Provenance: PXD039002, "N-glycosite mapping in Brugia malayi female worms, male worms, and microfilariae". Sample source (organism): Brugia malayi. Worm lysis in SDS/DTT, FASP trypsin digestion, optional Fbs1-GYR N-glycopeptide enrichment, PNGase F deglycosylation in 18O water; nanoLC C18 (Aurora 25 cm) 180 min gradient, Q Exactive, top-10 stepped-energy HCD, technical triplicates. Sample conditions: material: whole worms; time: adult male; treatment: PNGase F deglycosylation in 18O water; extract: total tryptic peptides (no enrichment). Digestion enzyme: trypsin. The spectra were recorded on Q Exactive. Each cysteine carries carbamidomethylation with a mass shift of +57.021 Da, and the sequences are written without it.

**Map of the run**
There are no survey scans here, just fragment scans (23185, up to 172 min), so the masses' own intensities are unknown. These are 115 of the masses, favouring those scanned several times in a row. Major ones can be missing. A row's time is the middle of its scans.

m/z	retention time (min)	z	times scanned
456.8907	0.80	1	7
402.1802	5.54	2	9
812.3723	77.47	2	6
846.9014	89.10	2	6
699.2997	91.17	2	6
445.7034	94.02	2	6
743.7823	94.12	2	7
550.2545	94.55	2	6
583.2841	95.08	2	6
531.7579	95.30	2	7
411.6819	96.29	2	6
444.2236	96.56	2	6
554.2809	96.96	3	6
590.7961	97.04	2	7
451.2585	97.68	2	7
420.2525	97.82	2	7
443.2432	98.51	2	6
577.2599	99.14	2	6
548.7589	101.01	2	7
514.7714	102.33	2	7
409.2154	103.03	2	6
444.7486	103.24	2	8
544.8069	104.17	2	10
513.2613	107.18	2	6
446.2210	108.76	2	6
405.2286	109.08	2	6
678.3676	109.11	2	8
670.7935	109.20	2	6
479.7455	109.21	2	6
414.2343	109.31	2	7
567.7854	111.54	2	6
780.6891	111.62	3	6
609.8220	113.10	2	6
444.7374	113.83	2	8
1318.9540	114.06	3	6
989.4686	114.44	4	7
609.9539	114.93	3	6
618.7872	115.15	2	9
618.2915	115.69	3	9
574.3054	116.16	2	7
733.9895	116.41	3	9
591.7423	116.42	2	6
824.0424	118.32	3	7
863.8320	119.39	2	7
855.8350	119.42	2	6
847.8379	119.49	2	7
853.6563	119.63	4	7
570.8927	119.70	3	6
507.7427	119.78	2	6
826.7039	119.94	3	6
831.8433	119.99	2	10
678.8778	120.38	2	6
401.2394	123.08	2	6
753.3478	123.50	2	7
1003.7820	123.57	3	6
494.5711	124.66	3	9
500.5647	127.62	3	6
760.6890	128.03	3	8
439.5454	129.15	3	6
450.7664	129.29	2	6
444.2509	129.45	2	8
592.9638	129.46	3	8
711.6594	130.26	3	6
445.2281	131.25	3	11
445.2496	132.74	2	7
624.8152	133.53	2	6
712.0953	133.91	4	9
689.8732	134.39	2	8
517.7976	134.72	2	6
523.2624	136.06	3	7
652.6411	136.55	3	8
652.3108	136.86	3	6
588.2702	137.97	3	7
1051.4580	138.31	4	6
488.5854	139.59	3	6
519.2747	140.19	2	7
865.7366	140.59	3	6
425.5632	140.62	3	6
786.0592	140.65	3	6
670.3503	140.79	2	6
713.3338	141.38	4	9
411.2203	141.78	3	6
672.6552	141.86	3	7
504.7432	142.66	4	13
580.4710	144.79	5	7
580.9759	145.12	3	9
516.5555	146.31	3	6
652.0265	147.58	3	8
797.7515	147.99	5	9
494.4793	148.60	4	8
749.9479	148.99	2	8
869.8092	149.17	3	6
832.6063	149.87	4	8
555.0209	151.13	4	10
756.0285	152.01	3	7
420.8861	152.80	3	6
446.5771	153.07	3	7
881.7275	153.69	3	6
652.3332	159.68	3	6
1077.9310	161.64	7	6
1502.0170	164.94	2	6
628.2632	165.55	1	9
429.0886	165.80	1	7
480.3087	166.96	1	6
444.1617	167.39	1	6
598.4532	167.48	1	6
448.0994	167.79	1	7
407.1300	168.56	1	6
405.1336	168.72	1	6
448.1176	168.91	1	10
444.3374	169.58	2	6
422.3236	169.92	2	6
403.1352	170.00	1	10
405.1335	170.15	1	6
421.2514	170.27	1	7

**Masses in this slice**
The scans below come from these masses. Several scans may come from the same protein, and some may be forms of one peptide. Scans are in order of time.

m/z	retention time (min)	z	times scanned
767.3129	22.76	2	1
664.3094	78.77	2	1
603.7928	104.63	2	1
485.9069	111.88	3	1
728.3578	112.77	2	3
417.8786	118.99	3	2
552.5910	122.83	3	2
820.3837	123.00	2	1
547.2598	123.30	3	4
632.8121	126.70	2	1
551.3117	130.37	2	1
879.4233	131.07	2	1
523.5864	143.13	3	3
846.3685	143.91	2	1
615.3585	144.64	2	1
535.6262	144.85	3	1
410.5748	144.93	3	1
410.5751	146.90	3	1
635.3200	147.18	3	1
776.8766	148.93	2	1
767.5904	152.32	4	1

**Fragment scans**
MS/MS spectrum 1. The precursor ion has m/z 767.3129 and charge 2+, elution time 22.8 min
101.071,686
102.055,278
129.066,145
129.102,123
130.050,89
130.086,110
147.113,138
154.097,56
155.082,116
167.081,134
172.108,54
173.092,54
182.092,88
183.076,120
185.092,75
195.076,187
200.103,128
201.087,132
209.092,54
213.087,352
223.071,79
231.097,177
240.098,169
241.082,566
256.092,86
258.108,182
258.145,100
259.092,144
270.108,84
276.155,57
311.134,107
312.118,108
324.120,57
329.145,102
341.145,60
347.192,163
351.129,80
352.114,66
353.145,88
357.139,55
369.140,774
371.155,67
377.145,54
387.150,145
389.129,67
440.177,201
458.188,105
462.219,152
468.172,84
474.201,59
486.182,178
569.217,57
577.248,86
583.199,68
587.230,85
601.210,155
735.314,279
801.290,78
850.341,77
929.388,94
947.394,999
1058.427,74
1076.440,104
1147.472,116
Labelled peaks: y(1) +K 147.11 | y(2) +E 276.16 | y(3) +A 347.19 | y(4) +D 462.22 | y(5) +D 577.25 | y(7) +GT 735.31 | y(8) +D 850.34 | y(9) +P 947.39 | y(9)++ 474.20 | y(10) +E 1076.44 | y(11) +A 1147.47 | b(2) +EE 259.09 | b(3) +Q 387.15 | b(4) +A 458.19 | b(5) +E 587.23 | y(1)-H2O 129.10 | y(1)-NH3 130.09 | y(2)-H2O 258.15 | y(9)-H2O 929.39 | y(10)-H2O 1058.43 | b(2)-H2O 241.08 | b(3)-H2O 369.14 | b(4)-H2O 440.18 | b(5)-H2O 569.22 | a(1) 102.06 | a(2) 231.10 | internal QA-CO 172.11 | internal AE-CO 173.09 | internal AE-H2O 183.08 | internal PD-CO 185.09 | internal QA 200.10 | internal AE 201.09 | internal PD 213.09 | internal EQ-H2O 240.10 | internal EQ 258.11 | internal PDG 270.11 | internal EQA-H2O 311.13 | internal EQA 329.15 | internal PDGT 371.16 | internal DGTD 389.13 | internal PDGTD 486.18 | internal PDGTDD 601.21 | imm Q 101.07
Rank 1: EEQAEPDGTDDAEK
Probability correct: 0.99
From: Myosin heavy chain B (MHC B), putative (Bm3307, A0A4E9FJB5)

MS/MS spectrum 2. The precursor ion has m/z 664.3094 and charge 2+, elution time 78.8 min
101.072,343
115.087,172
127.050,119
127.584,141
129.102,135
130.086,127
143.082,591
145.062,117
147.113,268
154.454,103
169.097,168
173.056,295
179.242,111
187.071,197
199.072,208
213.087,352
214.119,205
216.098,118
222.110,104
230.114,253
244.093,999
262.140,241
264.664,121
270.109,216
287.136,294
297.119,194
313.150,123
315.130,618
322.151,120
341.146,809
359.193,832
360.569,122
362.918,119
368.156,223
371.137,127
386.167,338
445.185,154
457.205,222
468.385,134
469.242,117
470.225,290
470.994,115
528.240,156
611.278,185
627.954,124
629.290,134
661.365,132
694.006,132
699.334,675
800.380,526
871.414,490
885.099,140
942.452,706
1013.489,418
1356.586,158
Labelled peaks: y(1) +K 147.11 | y(2) +D 262.14 | y(3) +P 359.19 | y(6) +PDQ 699.33 | y(7) +T 800.38 | y(8) +A 871.41 | y(9) +A 942.45 | y(10) +A 1013.49 | b(2) +GD 173.06 | b(3) +A 244.09 | b(4) +A 315.13 | b(5) +A 386.17 | b(6) +A 457.21 | b(7) +A 528.24 | b(8) +T 629.29 | y(1)-H2O 129.10 | y(1)-NH3 130.09 | y(4)-H2O 469.24 | y(4)-NH3 470.23 | b(4)-H2O 297.12 | b(5)-H2O 368.16 | b(8)-H2O 611.28 | a(2) 145.06 | a(3) 216.10 | a(4) 287.14 | internal AA-CO 115.09 | internal AA 143.08 | internal DA 187.07 | internal PD 213.09 | internal AAA 214.12 | internal PDQ 341.15 | imm Q 101.07
Rank 1: GDAAAAATPDQPDK
Probability correct: 0.99
From: Myosin heavy chain B (MHC B), putative (Bm3307, A0A4E9FJB5)

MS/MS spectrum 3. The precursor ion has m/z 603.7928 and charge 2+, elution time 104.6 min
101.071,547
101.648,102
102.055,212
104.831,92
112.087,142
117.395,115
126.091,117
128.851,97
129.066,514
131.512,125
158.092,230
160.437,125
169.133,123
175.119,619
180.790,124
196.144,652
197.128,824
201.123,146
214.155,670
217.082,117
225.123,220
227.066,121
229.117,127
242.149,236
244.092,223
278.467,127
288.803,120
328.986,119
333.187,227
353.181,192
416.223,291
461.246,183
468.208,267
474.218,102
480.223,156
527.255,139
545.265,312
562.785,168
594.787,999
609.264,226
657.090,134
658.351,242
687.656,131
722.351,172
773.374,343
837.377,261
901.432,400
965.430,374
Labelled peaks: y(1) +R 175.12 | y(3) +SA 333.19 | y(4) +M[Oxidation] 480.22 | y(5) +E 609.26 | y(6) +L 722.35 | y(7) +D 837.38 | y(8) +Q 965.43 | b(2) +QI 242.15 | y(1)-NH3 158.09 | y(4)-CH4SO 416.22 | y(5)-CH4SO 545.27 | y(6)-CH4SO 658.35 | y(7)-CH4SO 773.37 | y(8)-CH4SO 901.43 | y(8)-H2O++ 474.22 | b(2)-NH3 225.12 | b(3)-NH3 353.18 | b(4)-NH3 468.21 | a(1) 101.07 | a(2) 214.16 | precursor-H2O++ 594.79 | internal DL-CO 201.12 | internal DL 229.12 | internal QD 244.09 | imm E 102.06 | imm R-NH3 112.09
Rank 1: QIQDLEM[Oxidation]SAR
Probability correct: 0.99
From: Myosin heavy chain B (MHC B), putative (Bm3307, A0A4E9FJB5)

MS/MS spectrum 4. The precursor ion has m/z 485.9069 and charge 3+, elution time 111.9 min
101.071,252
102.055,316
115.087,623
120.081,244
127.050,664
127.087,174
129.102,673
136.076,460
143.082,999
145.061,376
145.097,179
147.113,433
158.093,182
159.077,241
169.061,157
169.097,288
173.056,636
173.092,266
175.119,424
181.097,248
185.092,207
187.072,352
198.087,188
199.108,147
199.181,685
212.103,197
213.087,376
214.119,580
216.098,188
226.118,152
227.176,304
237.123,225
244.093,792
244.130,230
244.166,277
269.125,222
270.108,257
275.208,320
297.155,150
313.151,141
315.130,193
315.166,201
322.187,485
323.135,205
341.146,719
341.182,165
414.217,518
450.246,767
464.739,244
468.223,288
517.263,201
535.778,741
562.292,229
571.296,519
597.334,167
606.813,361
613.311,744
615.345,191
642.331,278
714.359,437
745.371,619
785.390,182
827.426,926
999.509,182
Against scan 2, this peptide measures about 128.09 Da heavier. Recurring here: that scan's b(2), b(3), b(4) and y(1). Moved by the same mass: that scan's y(6) to 827.43 (y(7) here), y(8) to 999.51 (y(9) here).
Labelled peaks: y(1) +K 147.11 | y(2) +K 275.21 | y(5) +QPD 615.35 | y(7) +PD 827.43 | y(7)++ 414.22 | y(8)++ +T 464.74 | y(9) +A 999.51 | y(10)++ +A 535.78 | y(11)++ +A 571.30 | y(12)++ +A 606.81 | y(13)++ +A 642.33 | b(2) +GD 173.06 | b(3) +A 244.09 | b(4) +A 315.13 | y(1)-H2O 129.10 | y(5)-H2O 597.33 | y(11)-H2O++ 562.29 | a(2) 145.06 | a(3) 216.10 | internal AAA 214.12 | internal AAT-H2O 226.12 | internal AAT 244.13 | internal AAAT 315.17 | internal PDQ 341.15 | internal PDK 341.18 | imm Q 101.07
Rank 1: GDAAAAATPDQPDKK
Probability correct: 0.99
From: Myosin heavy chain B (MHC B), putative (Bm3307, A0A4E9FJB5)
Another precursor seems to contribute: EGATYQFR, 2+, precursor 486.23. Ions: y(1) 175.12 | b(2) 187.07 | y(2) 322.19 | y(3) 450.25 | y(4) 613.31 | y(5) 714.36 | y(6) 785.39

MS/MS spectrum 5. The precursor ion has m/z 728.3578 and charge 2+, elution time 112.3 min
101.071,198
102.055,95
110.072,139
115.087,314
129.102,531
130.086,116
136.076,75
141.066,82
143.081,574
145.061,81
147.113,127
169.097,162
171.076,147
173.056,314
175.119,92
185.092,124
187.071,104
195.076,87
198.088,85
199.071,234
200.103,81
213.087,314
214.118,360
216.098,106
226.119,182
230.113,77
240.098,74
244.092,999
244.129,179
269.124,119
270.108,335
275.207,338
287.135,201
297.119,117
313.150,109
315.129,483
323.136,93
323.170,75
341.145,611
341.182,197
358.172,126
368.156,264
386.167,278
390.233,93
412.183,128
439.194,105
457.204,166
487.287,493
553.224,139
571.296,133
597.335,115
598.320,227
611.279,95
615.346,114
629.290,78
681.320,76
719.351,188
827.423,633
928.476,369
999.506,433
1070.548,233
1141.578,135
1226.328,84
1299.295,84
Same neutral mass as scan 4, in a different charge state and at about the same time. Recurring here: that scan's b(3), b(4), y(1), y(2), y(5), y(7), y(9) and y(11)++.
Labelled peaks: y(1) +K 147.11 | y(2) +K 275.21 | y(3) +D 390.23 | y(4) +P 487.29 | y(5) +Q 615.35 | y(7) +PD 827.42 | y(8) +T 928.48 | y(9) +A 999.51 | y(10) +A 1070.55 | y(11) +A 1141.58 | y(11)++ 571.30 | b(2) +GD 173.06 | b(3) +A 244.09 | b(4) +A 315.13 | b(5) +A 386.17 | b(6) +A 457.20 | b(8) +AT 629.29 | y(1)-H2O 129.10 | y(1)-NH3 130.09 | y(5)-H2O 597.34 | y(5)-NH3 598.32 | b(4)-H2O 297.12 | b(5)-H2O 368.16 | b(6)-H2O 439.19 | b(8)-H2O 611.28 | a(2) 145.06 | a(3) 216.10 | a(4) 287.14 | a(5) 358.17 | precursor-H2O++ 719.35 | internal AA-CO 115.09 | internal AA 143.08 | internal PD-CO 185.09 | internal DA 187.07 | internal PD 213.09 | internal AAA 214.12 | internal QP 226.12 | internal DK 244.13 | internal PDQ 341.15 | internal PDK 341.18 | internal PDQPD 553.22 | internal PDQPDK 681.32 | imm Q 101.07
Rank 1: GDAAAAATPDQPDKK
Probability correct: 0.99
From: Myosin heavy chain B (MHC B), putative (Bm3307, A0A4E9FJB5)

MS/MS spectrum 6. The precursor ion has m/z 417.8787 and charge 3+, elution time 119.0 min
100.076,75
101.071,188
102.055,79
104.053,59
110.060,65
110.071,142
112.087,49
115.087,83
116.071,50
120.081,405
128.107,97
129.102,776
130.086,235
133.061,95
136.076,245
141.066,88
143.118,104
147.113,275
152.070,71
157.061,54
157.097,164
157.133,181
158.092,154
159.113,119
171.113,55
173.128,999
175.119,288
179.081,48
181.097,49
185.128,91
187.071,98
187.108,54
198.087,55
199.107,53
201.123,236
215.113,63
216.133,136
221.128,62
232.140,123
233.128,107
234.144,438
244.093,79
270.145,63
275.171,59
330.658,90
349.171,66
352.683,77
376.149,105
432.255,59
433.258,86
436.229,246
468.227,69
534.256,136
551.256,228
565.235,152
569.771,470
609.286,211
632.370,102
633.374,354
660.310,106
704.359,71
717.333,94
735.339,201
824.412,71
Labelled peaks: y(1) +K 147.11 | y(2) +S 234.14 | y(3) +D 349.17 | y(5) +PY 609.29 | y(7) +SK 824.41 | y(9)++ +DQ 534.26 | y(10)++ +A 569.77 | b(2) +IA 185.13 | y(1)-H2O 129.10 | y(1)-NH3 130.09 | y(2)-H2O 216.13 | y(8)-NH3++ 468.23 | a(2) 157.13 | internal PYD 376.15 | imm Q 101.07 | imm Y 136.08
Rank 1: IADQSKPYDSK
Probability correct: 0.99
From: Myosin heavy chain B (MHC B), putative (Bm3307, A0A4E9FJB5)

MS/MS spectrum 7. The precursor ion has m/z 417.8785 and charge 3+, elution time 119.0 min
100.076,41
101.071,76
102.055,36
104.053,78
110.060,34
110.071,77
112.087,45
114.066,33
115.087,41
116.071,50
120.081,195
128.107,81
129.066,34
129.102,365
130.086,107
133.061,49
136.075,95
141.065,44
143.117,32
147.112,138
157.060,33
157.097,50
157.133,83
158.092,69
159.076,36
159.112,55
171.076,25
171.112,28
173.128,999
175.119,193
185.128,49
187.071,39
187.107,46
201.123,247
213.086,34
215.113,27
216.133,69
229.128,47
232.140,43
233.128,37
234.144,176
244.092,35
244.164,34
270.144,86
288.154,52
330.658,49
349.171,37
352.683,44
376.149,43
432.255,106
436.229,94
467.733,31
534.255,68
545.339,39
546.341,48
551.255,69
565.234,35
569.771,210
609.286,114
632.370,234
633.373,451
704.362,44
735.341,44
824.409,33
The same precursor as scan 6 and at about the same time. The peaks in common include scan 6's b(2), y(1), y(2), y(3), y(5), y(7), y(9)++ and y(10)++.
Labelled peaks: y(1) +K 147.11 | y(2) +S 234.14 | y(3) +D 349.17 | y(5) +PY 609.29 | y(7) +SK 824.41 | y(9)++ +DQ 534.26 | y(10)++ +A 569.77 | b(2) +IA 185.13 | y(1)-H2O 129.10 | y(1)-NH3 130.09 | y(2)-H2O 216.13 | y(8)-H2O++ 467.73 | a(2) 157.13 | internal PYD 376.15 | imm Q 101.07 | imm Y 136.08
Rank 1: IADQSKPYDSK
Probability correct: 0.99
From: Myosin heavy chain B (MHC B), putative (Bm3307, A0A4E9FJB5)

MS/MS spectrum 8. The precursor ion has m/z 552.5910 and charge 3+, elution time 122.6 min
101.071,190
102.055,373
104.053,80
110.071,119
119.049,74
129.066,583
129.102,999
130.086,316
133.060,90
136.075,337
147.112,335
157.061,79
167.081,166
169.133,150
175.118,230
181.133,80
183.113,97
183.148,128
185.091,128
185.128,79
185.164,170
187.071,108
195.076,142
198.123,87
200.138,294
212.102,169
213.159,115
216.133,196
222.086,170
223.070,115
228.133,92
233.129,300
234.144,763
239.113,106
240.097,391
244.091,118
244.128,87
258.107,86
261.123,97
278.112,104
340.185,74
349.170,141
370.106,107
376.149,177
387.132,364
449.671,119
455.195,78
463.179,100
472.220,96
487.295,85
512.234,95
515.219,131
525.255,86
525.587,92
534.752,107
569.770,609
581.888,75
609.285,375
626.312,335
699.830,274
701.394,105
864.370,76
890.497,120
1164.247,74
Against scan 6, the neutral mass is about 404.14 Da heavier. The peaks in common include that scan's y(1), y(2), y(3), y(5) and y(10)++.
Labelled peaks: y(1) +K 147.11 | y(2) +S 234.14 | y(3) +D 349.17 | y(4) +Y 512.23 | y(5) +P 609.29 | y(10)++ 569.77 | y(11)++ +I 626.31 | y(12)++ +M[Oxidation] 699.83 | b(2) +EQ 258.11 | y(1)-H2O 129.10 | y(1)-NH3 130.09 | y(2)-H2O 216.13 | b(2)-H2O 240.10 | b(3)-H2O 387.13 | a(1) 102.06 | internal IA 185.13 | internal AD 187.07 | internal M[Oxidation]I-CO 233.13 | internal DQ 244.09 | internal M[Oxidation]I 261.12 | internal PYD 376.15 | internal PYDS 463.18 | imm Q 101.07 | imm M 104.05 | imm Y 136.08
Rank 1: EQM[Oxidation]IADQSKPYDSK
Probability correct: 0.99
From: Myosin heavy chain B (MHC B), putative (Bm3307, A0A4E9FJB5)

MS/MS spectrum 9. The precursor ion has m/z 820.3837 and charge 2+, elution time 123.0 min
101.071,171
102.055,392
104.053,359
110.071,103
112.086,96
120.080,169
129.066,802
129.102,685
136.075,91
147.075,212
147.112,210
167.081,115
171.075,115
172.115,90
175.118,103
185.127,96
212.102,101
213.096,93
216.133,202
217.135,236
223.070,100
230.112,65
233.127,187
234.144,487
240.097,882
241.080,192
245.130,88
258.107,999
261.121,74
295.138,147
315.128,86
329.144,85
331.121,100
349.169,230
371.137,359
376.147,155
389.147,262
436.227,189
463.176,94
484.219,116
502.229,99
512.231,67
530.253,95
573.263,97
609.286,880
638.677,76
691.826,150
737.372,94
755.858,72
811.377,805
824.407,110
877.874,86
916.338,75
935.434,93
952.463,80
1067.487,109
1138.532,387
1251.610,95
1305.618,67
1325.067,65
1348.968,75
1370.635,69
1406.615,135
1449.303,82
Relative to scan 8, the neutral mass is about 16.00 Da lighter. Shared peaks include scan 8's b(2), y(1), y(2), y(3), y(4) and y(5). Moved by the same mass, divided by the ion's charge: that scan's y(12)++ to 691.83.
Labelled peaks: y(1) +K 147.11 | y(2) +S 234.14 | y(3) +D 349.17 | y(4) +Y 512.23 | y(5) +P 609.29 | y(6) +K 737.37 | y(7) +S 824.41 | y(8) +Q 952.46 | y(9) +D 1067.49 | y(10) +A 1138.53 | y(11) +I 1251.61 | y(12)++ +M 691.83 | y(13)++ +Q 755.86 | b(2) +EQ 258.11 | b(3) +M 389.15 | b(4) +I 502.23 | b(5) +A 573.26 | b(12) 1406.62 | y(1)-H2O 129.10 | y(2)-H2O 216.13 | y(8)-NH3 935.43 | b(2)-H2O 240.10 | b(2)-NH3 241.08 | b(3)-H2O 371.14 | b(4)-H2O 484.22 | a(1) 102.06 | a(2) 230.11 | precursor-H2O++ 811.38 | internal IA 185.13 | internal MI-CO 217.14 | internal PY-CO 233.13 | internal MI 245.13 | internal PY 261.12 | internal ADQ 315.13 | internal DQS 331.12 | internal PYD 376.15 | internal PYDS 463.18 | imm Q 101.07 | imm M 104.05 | imm Y 136.08
Rank 1: EQMIADQSKPYDSK
Probability correct: 0.99
From: Myosin heavy chain B (MHC B), putative (Bm3307, A0A4E9FJB5)

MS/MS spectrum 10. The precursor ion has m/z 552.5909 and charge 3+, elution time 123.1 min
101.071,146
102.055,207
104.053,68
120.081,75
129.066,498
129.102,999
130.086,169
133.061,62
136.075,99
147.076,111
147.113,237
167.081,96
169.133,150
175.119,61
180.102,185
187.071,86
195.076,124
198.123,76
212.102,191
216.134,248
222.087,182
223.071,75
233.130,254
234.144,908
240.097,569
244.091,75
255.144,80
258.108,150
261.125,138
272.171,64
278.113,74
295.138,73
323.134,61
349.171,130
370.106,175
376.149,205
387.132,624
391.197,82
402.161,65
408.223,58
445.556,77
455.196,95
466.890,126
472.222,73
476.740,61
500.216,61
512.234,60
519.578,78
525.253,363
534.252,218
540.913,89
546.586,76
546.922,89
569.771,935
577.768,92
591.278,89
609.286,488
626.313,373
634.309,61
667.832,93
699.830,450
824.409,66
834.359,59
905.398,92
The same precursor as scan 8. Shared peaks include that scan's y(1), y(2), y(3), y(4), y(5), y(10)++, y(11)++ and y(12)++.
Labelled peaks: y(1) +K 147.11 | y(2) +S 234.14 | y(3) +D 349.17 | y(4) +Y 512.23 | y(5) +P 609.29 | y(7) +SK 824.41 | y(8)++ +Q 476.74 | y(9)++ +D 534.25 | y(10)++ +A 569.77 | y(11)++ +I 626.31 | y(12)++ +M[Oxidation] 699.83 | y(12)+++ 466.89 | b(2) +EQ 258.11 | y(1)-H2O 129.10 | y(1)-NH3 130.09 | y(2)-H2O 216.13 | y(5)-H2O 591.28 | y(9)-H2O++ 525.25 | y(12)-CH4SO++ 667.83 | b(2)-H2O 240.10 | b(3)-H2O 387.13 | b(4)-H2O 500.22 | a(1) 102.06 | precursor-H2O+++ 546.59 | internal AD 187.07 | internal M[Oxidation]I-CO 233.13 | internal DQ 244.09 | internal M[Oxidation]I 261.13 | internal PYD 376.15 | internal ADQS 402.16 | imm Q 101.07 | imm M 104.05 | imm Y 136.08 | precursor-H2O+++ iso1 546.92
Rank 1: EQM[Oxidation]IADQSKPYDSK
Probability correct: 0.99
From: Myosin heavy chain B (MHC B), putative (Bm3307, A0A4E9FJB5)

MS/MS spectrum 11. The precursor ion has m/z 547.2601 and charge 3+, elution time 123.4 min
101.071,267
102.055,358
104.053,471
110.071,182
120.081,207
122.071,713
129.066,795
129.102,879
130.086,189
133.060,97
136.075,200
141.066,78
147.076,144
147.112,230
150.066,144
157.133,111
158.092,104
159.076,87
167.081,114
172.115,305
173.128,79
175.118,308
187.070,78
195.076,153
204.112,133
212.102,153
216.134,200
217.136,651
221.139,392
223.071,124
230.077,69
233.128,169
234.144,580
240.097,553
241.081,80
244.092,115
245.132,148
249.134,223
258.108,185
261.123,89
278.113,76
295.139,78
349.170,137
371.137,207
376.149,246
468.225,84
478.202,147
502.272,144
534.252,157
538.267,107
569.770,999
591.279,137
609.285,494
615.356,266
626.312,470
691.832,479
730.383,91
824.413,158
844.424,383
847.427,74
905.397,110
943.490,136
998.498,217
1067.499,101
The same neutral mass as scan 9, in a different charge state and at about the same time. Shared peaks include that scan's b(2), y(1), y(2), y(3), y(5), y(7), y(9) and y(12)++.
Labelled peaks: y(1) +K 147.11 | y(2) +S 234.14 | y(3) +D 349.17 | y(5) +PY 609.29 | y(7) +SK 824.41 | y(9) +DQ 1067.50 | y(9)++ 534.25 | y(10)++ +A 569.77 | y(11)++ +I 626.31 | y(12)++ +M 691.83 | b(2) +EQ 258.11 | y(1)-H2O 129.10 | y(1)-NH3 130.09 | y(2)-H2O 216.13 | y(5)-H2O 591.28 | y(8)-NH3++ 468.23 | b(2)-H2O 240.10 | b(2)-NH3 241.08 | b(3)-H2O 371.14 | a(1) 102.06 | internal AD-CO 159.08 | internal AD 187.07 | internal MI-CO 217.14 | internal PY-CO 233.13 | internal DQ 244.09 | internal MI 245.13 | internal PY 261.12 | internal PYD 376.15 | imm Q 101.07 | imm M 104.05 | imm Y 136.08
Rank 1: EQMIADQSKPYDSK
Probability correct: 0.99
From: Myosin heavy chain B (MHC B), putative (Bm3307, A0A4E9FJB5)

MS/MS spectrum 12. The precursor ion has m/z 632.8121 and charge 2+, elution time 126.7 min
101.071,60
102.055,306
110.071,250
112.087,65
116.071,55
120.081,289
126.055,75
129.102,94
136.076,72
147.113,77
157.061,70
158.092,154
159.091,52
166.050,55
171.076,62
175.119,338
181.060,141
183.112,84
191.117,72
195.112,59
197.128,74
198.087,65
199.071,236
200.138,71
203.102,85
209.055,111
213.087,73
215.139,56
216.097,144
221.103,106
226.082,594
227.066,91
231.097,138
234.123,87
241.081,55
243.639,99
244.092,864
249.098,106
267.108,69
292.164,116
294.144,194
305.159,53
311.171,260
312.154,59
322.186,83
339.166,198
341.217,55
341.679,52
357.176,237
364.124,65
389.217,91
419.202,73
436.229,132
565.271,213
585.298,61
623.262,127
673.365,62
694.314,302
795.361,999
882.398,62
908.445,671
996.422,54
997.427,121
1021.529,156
Labelled peaks: y(1) +R 175.12 | y(2) +F 322.19 | y(3) +N 436.23 | y(4) +E 565.27 | y(5) +E 694.31 | y(6) +T 795.36 | y(7) +L 908.45 | y(8) +I 1021.53 | b(2) +EN 244.09 | b(3) +I 357.18 | y(1)-NH3 158.09 | y(2)-NH3 305.16 | y(3)-NH3 419.20 | b(2)-H2O 226.08 | b(2)-NH3 227.07 | b(3)-H2O 339.17 | a(1) 102.06 | a(2) 216.10 | internal LT-H2O 197.13 | internal TE-CO 203.10 | internal TE-H2O 213.09 | internal LT 215.14 | internal TE 231.10 | internal NIL 341.22 | imm R-NH3 112.09 | imm F 120.08
Rank 1: ENILTEENFR
Probability correct: 0.99
From: Myosin heavy chain B (MHC B), putative (Bm3307, A0A4E9FJB5)

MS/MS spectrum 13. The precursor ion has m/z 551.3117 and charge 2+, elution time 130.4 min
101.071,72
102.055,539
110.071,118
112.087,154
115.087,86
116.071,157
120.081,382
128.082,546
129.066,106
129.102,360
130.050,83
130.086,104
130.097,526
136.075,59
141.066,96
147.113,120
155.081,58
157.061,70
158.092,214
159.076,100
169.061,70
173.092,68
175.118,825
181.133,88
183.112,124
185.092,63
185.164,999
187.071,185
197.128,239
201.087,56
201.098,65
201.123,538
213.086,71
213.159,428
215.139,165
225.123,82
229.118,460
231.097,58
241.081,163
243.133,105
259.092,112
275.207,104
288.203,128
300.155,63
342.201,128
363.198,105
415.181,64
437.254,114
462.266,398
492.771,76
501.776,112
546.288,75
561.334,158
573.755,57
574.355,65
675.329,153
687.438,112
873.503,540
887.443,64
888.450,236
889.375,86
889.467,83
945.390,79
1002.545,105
Labelled peaks: y(1) +K 147.11 | y(2) +K 275.21 | y(5) +DAL 574.36 | y(6) +I 687.44 | y(8) +GE 873.50 | y(8)++ 437.25 | y(9) +E 1002.55 | y(9)++ 501.78 | b(2) +VE 229.12 | b(4) +GE 415.18 | y(1)-H2O 129.10 | y(1)-NH3 130.09 | y(9)-H2O++ 492.77 | a(2) 201.12 | internal GEI 300.16 | imm E 102.06
Rank 1: VEGEIDALKK
Probability correct: 0.99
From: Myosin heavy chain B (MHC B), putative (Bm3307, A0A4E9FJB5)

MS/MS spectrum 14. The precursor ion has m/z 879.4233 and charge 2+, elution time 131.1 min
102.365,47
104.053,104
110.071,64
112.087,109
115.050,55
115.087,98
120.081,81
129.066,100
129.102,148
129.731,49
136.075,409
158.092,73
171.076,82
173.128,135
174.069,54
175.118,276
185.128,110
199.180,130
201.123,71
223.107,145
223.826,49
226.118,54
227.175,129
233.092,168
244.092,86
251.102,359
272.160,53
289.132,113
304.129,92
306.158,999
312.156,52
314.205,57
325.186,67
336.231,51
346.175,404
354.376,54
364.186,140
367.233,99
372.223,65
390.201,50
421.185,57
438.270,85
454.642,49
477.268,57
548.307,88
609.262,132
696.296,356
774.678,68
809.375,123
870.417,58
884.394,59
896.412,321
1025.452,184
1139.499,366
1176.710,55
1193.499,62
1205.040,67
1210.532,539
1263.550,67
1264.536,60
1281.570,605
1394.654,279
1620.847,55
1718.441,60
Labelled peaks: y(1) +R 175.12 | y(2) +M 306.16 | y(3) +D 421.19 | y(5) +ST 609.26 | y(6) +S 696.30 | y(7) +I 809.38 | y(8) +S 896.41 | y(9) +E 1025.45 | y(10) +N 1139.50 | y(11) +A 1210.53 | y(12) +A 1281.57 | y(13) +L 1394.65 | b(2) +YS 251.10 | b(3) +I 364.19 | b(4) +L 477.27 | b(5) +A 548.31 | y(1)-NH3 158.09 | y(2)-NH3 289.13 | y(11)-NH3 1193.50 | y(12)-H2O 1263.55 | y(12)-NH3 1264.54 | b(2)-H2O 233.09 | b(3)-H2O 346.18 | a(2) 223.11 | precursor-H2O++ 870.42 | internal SI-CO 173.13 | internal LA 185.13 | internal IL-CO 199.18 | internal SI 201.12 | internal IL 227.18 | internal NE 244.09 | internal SIL 314.21 | imm M 104.05 | imm R-NH3 112.09 | imm Y 136.08
Rank 1: YSILAANESISSTDMR
Probability correct: 0.99
From: Myosin heavy chain B (MHC B), putative (Bm3307, A0A4E9FJB5)

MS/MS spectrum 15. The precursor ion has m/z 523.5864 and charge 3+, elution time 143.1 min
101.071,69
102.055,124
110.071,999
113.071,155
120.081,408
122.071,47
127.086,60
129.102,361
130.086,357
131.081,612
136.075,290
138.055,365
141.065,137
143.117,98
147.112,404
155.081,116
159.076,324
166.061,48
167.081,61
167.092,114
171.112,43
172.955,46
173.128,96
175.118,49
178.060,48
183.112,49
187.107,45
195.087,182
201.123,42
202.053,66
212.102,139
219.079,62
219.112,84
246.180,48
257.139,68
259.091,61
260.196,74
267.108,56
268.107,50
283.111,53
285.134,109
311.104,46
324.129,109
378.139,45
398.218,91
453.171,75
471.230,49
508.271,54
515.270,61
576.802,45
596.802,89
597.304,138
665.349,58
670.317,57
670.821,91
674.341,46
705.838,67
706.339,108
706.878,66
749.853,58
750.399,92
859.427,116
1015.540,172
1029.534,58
Labelled peaks: y(1) +K 147.11 | y(2) +L 260.20 | y(5) +EEF 665.35 | y(7) +GH 859.43 | y(9) +GI 1029.53 | y(9)++ 515.27 | y(10)++ +Y 596.80 | y(11)++ +M[Oxidation] 670.32 | y(12)++ +A 705.84 | b(2) +AS 159.08 | y(1)-H2O 129.10 | y(1)-NH3 130.09 | b(2)-H2O 141.07 | b(3)-H2O 212.10 | a(2) 131.08 | internal GI-CO 143.12 | internal GH-CO 167.09 | internal GI 171.11 | internal GH 195.09 | internal AM[Oxidation] 219.08 | internal EE 259.09 | internal HE 267.11 | internal M[Oxidation]Y-CO 283.11 | internal M[Oxidation]Y 311.10 | internal GHE 324.13 | internal GHEE 453.17 | imm E 102.06 | imm H 110.07 | imm F 120.08 | imm Y 136.08 | y(11)++ iso1 670.82 | y(12)++ iso1 706.34
Rank 1: ASAM[Oxidation]YGIGHEEFLK
Probability correct: 0.99
From: Myosin heavy chain B (MHC B), putative (Bm3307, A0A4E9FJB5)

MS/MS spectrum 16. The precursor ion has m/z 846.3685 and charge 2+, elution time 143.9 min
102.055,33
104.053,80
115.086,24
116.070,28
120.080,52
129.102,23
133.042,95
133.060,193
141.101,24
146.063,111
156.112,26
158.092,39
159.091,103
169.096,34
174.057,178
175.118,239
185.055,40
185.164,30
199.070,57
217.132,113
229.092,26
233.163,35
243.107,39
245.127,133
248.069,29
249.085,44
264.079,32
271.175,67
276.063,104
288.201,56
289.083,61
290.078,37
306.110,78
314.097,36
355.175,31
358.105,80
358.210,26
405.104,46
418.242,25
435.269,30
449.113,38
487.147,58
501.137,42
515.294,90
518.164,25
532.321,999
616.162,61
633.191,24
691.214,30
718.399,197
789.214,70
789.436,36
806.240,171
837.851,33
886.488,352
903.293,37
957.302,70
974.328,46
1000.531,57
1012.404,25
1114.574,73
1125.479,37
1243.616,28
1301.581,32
Labelled peaks: y(1) +R 175.12 | y(2) +L 288.20 | y(3) +F 435.27 | y(4) +P 532.32 | y(5) +W 718.40 | y(6) +A 789.44 | y(7) +P 886.49 | y(8) +N 1000.53 | y(9) +N 1114.57 | y(10) +E 1243.62 | b(1) +[Acetyl]-M 174.06 | b(2) +D 289.08 | b(3) +C 449.11 | b(6) +ENN 806.24 | b(7) +P 903.29 | b(8) +A 974.33 | y(1)-NH3 158.09 | y(2)-NH3 271.18 | y(3)-NH3 418.24 | y(4)-NH3 515.29 | b(6)-NH3 789.21 | b(8)-NH3 957.30 | a(1) 146.06 | precursor-NH3++ 837.85 | internal PA-CO 141.10 | internal PA 169.10 | internal PF-CO 217.13 | internal NN 229.09 | internal PF 245.13 | internal DC-CO 248.07 | internal DC 276.06 | internal CE 290.08 | internal PAW 355.18 | internal PFL 358.21 | internal DCE 405.10 | internal CENN 518.16 | imm E 102.06 | imm M 104.05 | imm F 120.08 | imm C(cam) 133.04 | imm W 159.09
Rank 1: [Acetyl]-MDCENNPAWPFLR
Probability correct: 0.99
From: Myosin heavy chain B (MHC B), putative (Bm3307, A0A4E9FJB5)

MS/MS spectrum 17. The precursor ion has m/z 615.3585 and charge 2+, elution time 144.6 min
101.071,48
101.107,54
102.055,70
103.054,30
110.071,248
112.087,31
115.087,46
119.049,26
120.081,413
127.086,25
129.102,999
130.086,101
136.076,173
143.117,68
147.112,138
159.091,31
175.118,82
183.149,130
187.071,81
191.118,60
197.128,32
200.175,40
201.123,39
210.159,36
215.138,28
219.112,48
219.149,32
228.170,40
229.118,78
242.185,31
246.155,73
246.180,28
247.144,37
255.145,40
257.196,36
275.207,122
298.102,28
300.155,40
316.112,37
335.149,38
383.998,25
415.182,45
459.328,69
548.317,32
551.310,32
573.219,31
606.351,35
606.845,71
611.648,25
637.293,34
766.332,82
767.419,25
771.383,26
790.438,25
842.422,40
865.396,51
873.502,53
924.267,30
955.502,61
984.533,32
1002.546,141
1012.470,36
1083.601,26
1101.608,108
Relative to scan 13, this peptide measures about 128.09 Da heavier. The peaks in common include scan 13's y(1), y(2), y(8) and y(9).
Labelled peaks: y(1) +K 147.11 | y(2) +K 275.21 | y(4) +AL 459.33 | y(8) 873.50 | y(9) +E 1002.55 | y(10) +V 1101.61 | y(10)++ 551.31 | b(2) +KV 228.17 | b(7) 771.38 | b(8) +A 842.42 | b(9) +L 955.50 | b(10) +K 1083.60 | y(1)-H2O 129.10 | y(1)-NH3 130.09 | y(2)-H2O 257.20 | y(9)-H2O 984.53 | b(2)-H2O 210.16 | a(1) 101.11 | a(2) 200.18 | precursor-H2O++ 606.35 | precursor-NH3++ 606.85 | internal EGE-H2O 298.10 | internal GEI 300.16 | internal EGE 316.11 | internal VEGE 415.18 | imm E 102.06
Rank 1: KVEGEIDALKK
Probability correct: 0.99
From: Myosin heavy chain B (MHC B), putative (Bm3307, A0A4E9FJB5)

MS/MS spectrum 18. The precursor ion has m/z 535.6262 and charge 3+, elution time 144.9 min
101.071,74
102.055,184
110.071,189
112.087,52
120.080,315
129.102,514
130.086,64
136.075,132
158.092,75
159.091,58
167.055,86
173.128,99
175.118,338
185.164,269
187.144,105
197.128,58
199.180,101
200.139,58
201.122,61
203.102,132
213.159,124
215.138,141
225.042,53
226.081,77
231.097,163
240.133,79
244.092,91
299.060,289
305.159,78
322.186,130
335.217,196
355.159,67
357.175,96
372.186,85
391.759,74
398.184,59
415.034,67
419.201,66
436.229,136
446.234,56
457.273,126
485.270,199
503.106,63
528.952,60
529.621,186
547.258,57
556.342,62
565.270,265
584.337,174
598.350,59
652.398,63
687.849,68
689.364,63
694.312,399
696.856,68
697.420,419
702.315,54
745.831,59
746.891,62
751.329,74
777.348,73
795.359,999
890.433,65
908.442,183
Relative to scan 12, the neutral mass is about 340.25 Da heavier. The peaks in common include scan 12's y(1), y(2), y(3), y(4), y(5), y(6) and y(7). Moved by the same mass: that scan's b(2) to 584.34 (b(5) here), b(3) to 697.42 (b(6) here).
Labelled peaks: y(1) +R 175.12 | y(2) +F 322.19 | y(3) +N 436.23 | y(4) +E 565.27 | y(5) +E 694.31 | y(6) +T 795.36 | y(6)++ 398.18 | y(7) +L 908.44 | y(11)++ 696.86 | b(2) +IV 213.16 | b(5) +KEN 584.34 | b(6) +I 697.42 | y(1)-NH3 158.09 | y(2)-NH3 305.16 | y(3)-NH3 419.20 | y(4)-H2O 547.26 | y(6)-H2O 777.35 | y(7)-H2O 890.43 | y(11)-H2O++ 687.85 | a(2) 185.16 | a(5) 556.34 | precursor-H2O+++ 529.62 | internal LT-CO 187.14 | internal LT-H2O 197.13 | internal TE-CO 203.10 | internal LT 215.14 | internal EN-H2O 226.08 | internal TE 231.10 | internal EN 244.09 | internal ENI 357.18 | internal KEN 372.19 | internal KENI 485.27 | imm E 102.06 | imm R-NH3 112.09 | imm F 120.08
Rank 1: IVKENILTEENFR
Probability correct: 0.99
From: Myosin heavy chain B (MHC B), putative (Bm3307, A0A4E9FJB5)

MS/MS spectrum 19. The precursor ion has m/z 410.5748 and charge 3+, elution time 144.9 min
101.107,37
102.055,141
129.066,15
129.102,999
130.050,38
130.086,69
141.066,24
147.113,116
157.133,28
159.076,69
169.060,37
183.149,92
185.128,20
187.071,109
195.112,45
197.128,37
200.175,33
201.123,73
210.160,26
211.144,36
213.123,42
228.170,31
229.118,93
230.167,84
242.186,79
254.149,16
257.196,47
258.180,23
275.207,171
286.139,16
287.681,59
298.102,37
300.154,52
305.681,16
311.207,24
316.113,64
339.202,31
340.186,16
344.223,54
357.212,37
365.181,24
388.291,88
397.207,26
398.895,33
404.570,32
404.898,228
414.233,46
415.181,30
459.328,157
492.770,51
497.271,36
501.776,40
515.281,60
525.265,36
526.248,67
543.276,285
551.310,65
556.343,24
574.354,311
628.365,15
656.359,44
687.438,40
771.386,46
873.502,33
The same neutral mass as scan 17, in a different charge state and at about the same time. Shared peaks include scan 17's b(2), b(7), y(1), y(2), y(4), y(8) and y(10)++.
Labelled peaks: y(1) +K 147.11 | y(2) +K 275.21 | y(3) +L 388.29 | y(4) +A 459.33 | y(4)++ 230.17 | y(5) +D 574.35 | y(5)++ 287.68 | y(6) +I 687.44 | y(6)++ 344.22 | y(8) +GE 873.50 | y(9)++ +E 501.78 | y(10)++ +V 551.31 | b(2) +KV 228.17 | b(3) +E 357.21 | b(4) +G 414.23 | b(5) +E 543.28 | b(6) +I 656.36 | b(7) +D 771.39 | y(1)-H2O 129.10 | y(1)-NH3 130.09 | y(2)-H2O 257.20 | y(2)-NH3 258.18 | y(5)-H2O 556.34 | y(9)-H2O++ 492.77 | b(2)-H2O 210.16 | b(2)-NH3 211.14 | b(3)-H2O 339.20 | b(3)-NH3 340.19 | b(4)-NH3 397.21 | b(5)-H2O 525.27 | b(5)-NH3 526.25 | a(1) 101.11 | a(2) 200.18 | a(5) 515.28 | a(6) 628.37 | precursor-H2O+++ 404.57 | precursor-NH3+++ 404.90 | internal AL-CO 157.13 | internal EG-CO 159.08 | internal EG-H2O 169.06 | internal AL 185.13 | internal EG 187.07 | internal VE-CO 201.12 | internal VE 229.12 | internal LK 242.19 | internal VEG 286.14 | internal EGE-H2O 298.10 | internal GEI 300.15 | internal EGE 316.11 | internal VEGE 415.18 | imm E 102.06
Rank 1: KVEGEIDALKK
Probability correct: 0.99
From: Myosin heavy chain B (MHC B), putative (Bm3307, A0A4E9FJB5)

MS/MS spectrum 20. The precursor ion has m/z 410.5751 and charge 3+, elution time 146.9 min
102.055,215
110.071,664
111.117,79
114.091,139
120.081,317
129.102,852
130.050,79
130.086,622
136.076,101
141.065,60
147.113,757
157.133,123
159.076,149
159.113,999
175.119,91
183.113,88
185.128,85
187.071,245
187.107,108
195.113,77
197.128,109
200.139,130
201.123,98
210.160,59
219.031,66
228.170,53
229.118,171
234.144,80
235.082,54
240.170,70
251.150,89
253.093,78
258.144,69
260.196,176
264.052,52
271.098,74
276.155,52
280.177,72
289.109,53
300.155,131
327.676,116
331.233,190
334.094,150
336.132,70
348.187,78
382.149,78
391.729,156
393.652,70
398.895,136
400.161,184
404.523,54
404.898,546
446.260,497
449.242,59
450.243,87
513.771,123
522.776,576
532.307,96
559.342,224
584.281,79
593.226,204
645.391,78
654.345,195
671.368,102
Labelled peaks: y(1) +K 147.11 | y(2) +L 260.20 | y(3) +A 331.23 | y(4) +D 446.26 | y(5) +I 559.34 | y(5)++ 280.18 | b(2)++ +KK 129.10 | b(6) 671.37 | b(8)++ +ID 450.24 | y(1)-NH3 130.09 | b(2)-NH3 240.17 | b(6)-NH3 654.35 | b(6)-NH3++ 327.68 | precursor-NH3+++ 404.90 | internal GEI 300.16 | imm E 102.06
Rank 1: KKVEGEIDALK
Probability correct: 0.99
From: Myosin heavy chain B (MHC B), putative (Bm3307, A0A4E9FJB5)

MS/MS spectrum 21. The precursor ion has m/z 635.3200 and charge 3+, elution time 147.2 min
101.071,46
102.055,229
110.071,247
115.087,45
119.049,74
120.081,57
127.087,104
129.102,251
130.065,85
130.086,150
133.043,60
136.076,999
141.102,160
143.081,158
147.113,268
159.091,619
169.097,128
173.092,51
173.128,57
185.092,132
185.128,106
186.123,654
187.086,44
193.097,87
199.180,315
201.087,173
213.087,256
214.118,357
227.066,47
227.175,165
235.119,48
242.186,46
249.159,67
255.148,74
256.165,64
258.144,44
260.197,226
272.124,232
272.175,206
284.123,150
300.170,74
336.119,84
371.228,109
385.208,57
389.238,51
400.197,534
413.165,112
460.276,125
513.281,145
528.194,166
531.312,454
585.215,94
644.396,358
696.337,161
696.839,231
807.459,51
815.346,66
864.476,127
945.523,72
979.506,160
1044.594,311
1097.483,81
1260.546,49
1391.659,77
Labelled peaks: y(1) +K 147.11 | y(2) +I 260.20 | y(3) +E 389.24 | y(4) +A 460.28 | y(5) +A 531.31 | y(6) +I 644.40 | y(7) +Y 807.46 | y(8) +G 864.48 | y(9) +D 979.51 | y(13) 1391.66 | y(13)++ 696.34 | b(2) +NV 214.12 | b(3) +W 400.20 | b(4) +I 513.28 | b(10) 1097.48 | b(11) +Y 1260.55 | y(1)-H2O 129.10 | y(1)-NH3 130.09 | y(2)-H2O 242.19 | y(3)-H2O 371.23 | a(2) 186.12 | internal AA-CO 115.09 | internal AA 143.08 | internal AE-CO 173.09 | internal PD-CO 185.09 | internal IA 185.13 | internal AE 201.09 | internal PD 213.09 | internal IAA 256.17 | internal AAE 272.12 | internal WI-CO 272.18 | internal PDA 284.12 | internal WI 300.17 | internal DGY 336.12 | internal IAAE 385.21 | internal PDAE 413.17 | internal PDAED 528.19 | internal PDAEDG 585.22 | imm E 102.06 | imm Y 136.08 | imm W 159.09 | y(13)++ iso1 696.84
Rank 1: NVWIPDAEDGYIAAEIK
Probability correct: 0.99
From: Myosin heavy chain B (MHC B), putative (Bm3307, A0A4E9FJB5)

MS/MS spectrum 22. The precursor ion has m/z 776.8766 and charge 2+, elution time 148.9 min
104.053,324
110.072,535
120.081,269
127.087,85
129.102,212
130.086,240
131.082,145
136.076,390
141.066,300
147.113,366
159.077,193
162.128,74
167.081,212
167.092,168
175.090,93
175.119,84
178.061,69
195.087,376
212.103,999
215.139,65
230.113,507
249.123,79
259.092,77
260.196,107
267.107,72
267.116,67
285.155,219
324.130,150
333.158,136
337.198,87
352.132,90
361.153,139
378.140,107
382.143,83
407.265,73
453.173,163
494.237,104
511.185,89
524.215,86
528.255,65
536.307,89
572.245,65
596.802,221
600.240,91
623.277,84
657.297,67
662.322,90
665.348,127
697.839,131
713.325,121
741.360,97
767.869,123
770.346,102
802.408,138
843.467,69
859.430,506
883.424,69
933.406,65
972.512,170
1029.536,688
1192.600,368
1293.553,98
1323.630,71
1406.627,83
Against scan 15, this peptide measures about 16.00 Da lighter. Shared peaks include that scan's b(2), y(1), y(2), y(5), y(7), y(9) and y(10)++. Shifted by that mass, divided by the ion's charge: that scan's y(11)++ to 662.32, y(12)++ to 697.84.
Labelled peaks: y(1) +K 147.11 | y(2) +L 260.20 | y(3) +F 407.27 | y(4) +E 536.31 | y(5) +E 665.35 | y(6) +H 802.41 | y(7) +G 859.43 | y(8) +I 972.51 | y(9) +G 1029.54 | y(10) +Y 1192.60 | y(10)++ 596.80 | y(11) +M 1323.63 | y(11)++ 662.32 | y(12)++ +A 697.84 | y(13)++ +S 741.36 | b(2) +AS 159.08 | b(3) +A 230.11 | b(4) +M 361.15 | b(5) +Y 524.22 | b(12) 1293.55 | b(13) +L 1406.63 | y(1)-H2O 129.10 | y(1)-NH3 130.09 | b(2)-H2O 141.07 | b(3)-H2O 212.10 | a(2) 131.08 | a(4) 333.16 | precursor-H2O++ 767.87 | internal GH-CO 167.09 | internal GH 195.09 | internal EE 259.09 | internal HE 267.11 | internal GHE 324.13 | internal MYG 352.13 | internal GHEE 453.17 | imm M 104.05 | imm H 110.07 | imm F 120.08 | imm Y 136.08
Rank 1: ASAMYGIGHEEFLK
Probability correct: 0.99
From: Myosin heavy chain B (MHC B), putative (Bm3307, A0A4E9FJB5)

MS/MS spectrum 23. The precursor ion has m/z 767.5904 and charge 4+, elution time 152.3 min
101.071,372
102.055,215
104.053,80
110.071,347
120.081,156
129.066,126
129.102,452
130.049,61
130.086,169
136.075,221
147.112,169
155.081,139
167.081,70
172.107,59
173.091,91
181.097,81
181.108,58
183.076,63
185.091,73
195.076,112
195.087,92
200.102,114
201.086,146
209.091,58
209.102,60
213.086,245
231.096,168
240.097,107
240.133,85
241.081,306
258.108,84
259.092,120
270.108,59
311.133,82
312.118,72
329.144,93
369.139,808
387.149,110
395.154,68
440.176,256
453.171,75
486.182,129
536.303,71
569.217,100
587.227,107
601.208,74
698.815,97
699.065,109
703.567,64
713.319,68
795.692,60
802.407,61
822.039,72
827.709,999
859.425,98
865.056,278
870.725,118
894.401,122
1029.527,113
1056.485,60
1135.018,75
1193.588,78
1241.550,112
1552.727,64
Relative to scan 22, the neutral mass is about 1514.59 Da heavier. Shared peaks include that scan's y(1), y(4), y(6), y(7) and y(9).
Labelled peaks: y(1) +K 147.11 | y(4) +EFL 536.30 | y(6) +HE 802.41 | y(7) +G 859.43 | y(9) +GI 1029.53 | y(14) 1552.73 | y(21)++ 1135.02 | y(23)+++ +PD 827.71 | y(24)+++ +E 870.73 | y(25)+++ +A 894.40 | b(2) +EE 259.09 | b(3) +Q 387.15 | b(5) +AE 587.23 | y(1)-H2O 129.10 | y(1)-NH3 130.09 | b(2)-H2O 241.08 | b(3)-H2O 369.14 | b(4)-H2O 440.18 | b(5)-H2O 569.22 | a(1) 102.06 | a(2) 231.10 | internal QA-CO 172.11 | internal AE-CO 173.09 | internal AE-H2O 183.08 | internal PD-CO 185.09 | internal GH 195.09 | internal QA 200.10 | internal AE 201.09 | internal PD 213.09 | internal EQ-H2O 240.10 | internal EQ 258.11 | internal PDG 270.11 | internal EQA-H2O 311.13 | internal EQA 329.14 | internal GHEE 453.17 | internal PDGTD 486.18 | internal PDGTDD 601.21 | imm Q 101.07 | imm M 104.05 | imm H 110.07 | imm F 120.08 | imm Y 136.08
Rank 1: EEQAEPDGTDDAEKASAMYGIGHEEFLK
Probability correct: 0.90
From: Myosin heavy chain B (MHC B), putative (Bm3307, A0A4E9FJB5)

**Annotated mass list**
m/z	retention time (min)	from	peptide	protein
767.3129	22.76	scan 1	EEQAEPDGTDDAEK	Myosin heavy chain B (MHC B), putative (A0A4E9FJB5)
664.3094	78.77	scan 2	GDAAAAATPDQPDK	Myosin heavy chain B (MHC B), putative (A0A4E9FJB5)
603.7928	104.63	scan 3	QIQDLEM[Oxidation]SAR	Myosin heavy chain B (MHC B), putative (A0A4E9FJB5)
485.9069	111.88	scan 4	GDAAAAATPDQPDKK	Myosin heavy chain B (MHC B), putative (A0A4E9FJB5)
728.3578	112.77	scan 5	GDAAAAATPDQPDKK	Myosin heavy chain B (MHC B), putative (A0A4E9FJB5)
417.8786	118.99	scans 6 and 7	IADQSKPYDSK	Myosin heavy chain B (MHC B), putative (A0A4E9FJB5)
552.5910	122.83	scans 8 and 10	EQM[Oxidation]IADQSKPYDSK	Myosin heavy chain B (MHC B), putative (A0A4E9FJB5)
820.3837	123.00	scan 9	EQMIADQSKPYDSK	Myosin heavy chain B (MHC B), putative (A0A4E9FJB5)
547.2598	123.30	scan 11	EQMIADQSKPYDSK	Myosin heavy chain B (MHC B), putative (A0A4E9FJB5)
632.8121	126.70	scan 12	ENILTEENFR	Myosin heavy chain B (MHC B), putative (A0A4E9FJB5)
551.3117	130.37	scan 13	VEGEIDALKK	Myosin heavy chain B (MHC B), putative (A0A4E9FJB5)
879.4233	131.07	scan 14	YSILAANESISSTDMR	Myosin heavy chain B (MHC B), putative (A0A4E9FJB5)
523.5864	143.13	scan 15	ASAM[Oxidation]YGIGHEEFLK	Myosin heavy chain B (MHC B), putative (A0A4E9FJB5)
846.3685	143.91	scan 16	[Acetyl]-MDCENNPAWPFLR	Myosin heavy chain B (MHC B), putative (A0A4E9FJB5)
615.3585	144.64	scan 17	KVEGEIDALKK	Myosin heavy chain B (MHC B), putative (A0A4E9FJB5)
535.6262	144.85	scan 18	IVKENILTEENFR	Myosin heavy chain B (MHC B), putative (A0A4E9FJB5)
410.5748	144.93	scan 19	KVEGEIDALKK	Myosin heavy chain B (MHC B), putative (A0A4E9FJB5)
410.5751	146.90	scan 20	KKVEGEIDALK	Myosin heavy chain B (MHC B), putative (A0A4E9FJB5)
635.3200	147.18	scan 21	NVWIPDAEDGYIAAEIK	Myosin heavy chain B (MHC B), putative (A0A4E9FJB5)
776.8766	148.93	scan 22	ASAMYGIGHEEFLK	Myosin heavy chain B (MHC B), putative (A0A4E9FJB5)
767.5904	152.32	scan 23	EEQAEPDGTDDAEKASAMYGIGHEEFLK	Myosin heavy chain B (MHC B), putative (A0A4E9FJB5)

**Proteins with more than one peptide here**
- Scans 1, 2, 3, 4, 5, 6, 7, 8, 9, 10, 11, 12, 13, 14, 15, 16, 17, 18, 19, 20, 21, 22 and 23: 16 peptides of Myosin heavy chain B (MHC B), putative (Bm3307, A0A4E9FJB5). These scans cover residues 1-13, 17-30, 32-48, 201-215, 373-400, 734-749, 759-771 and 955-976 of its 1970 residues.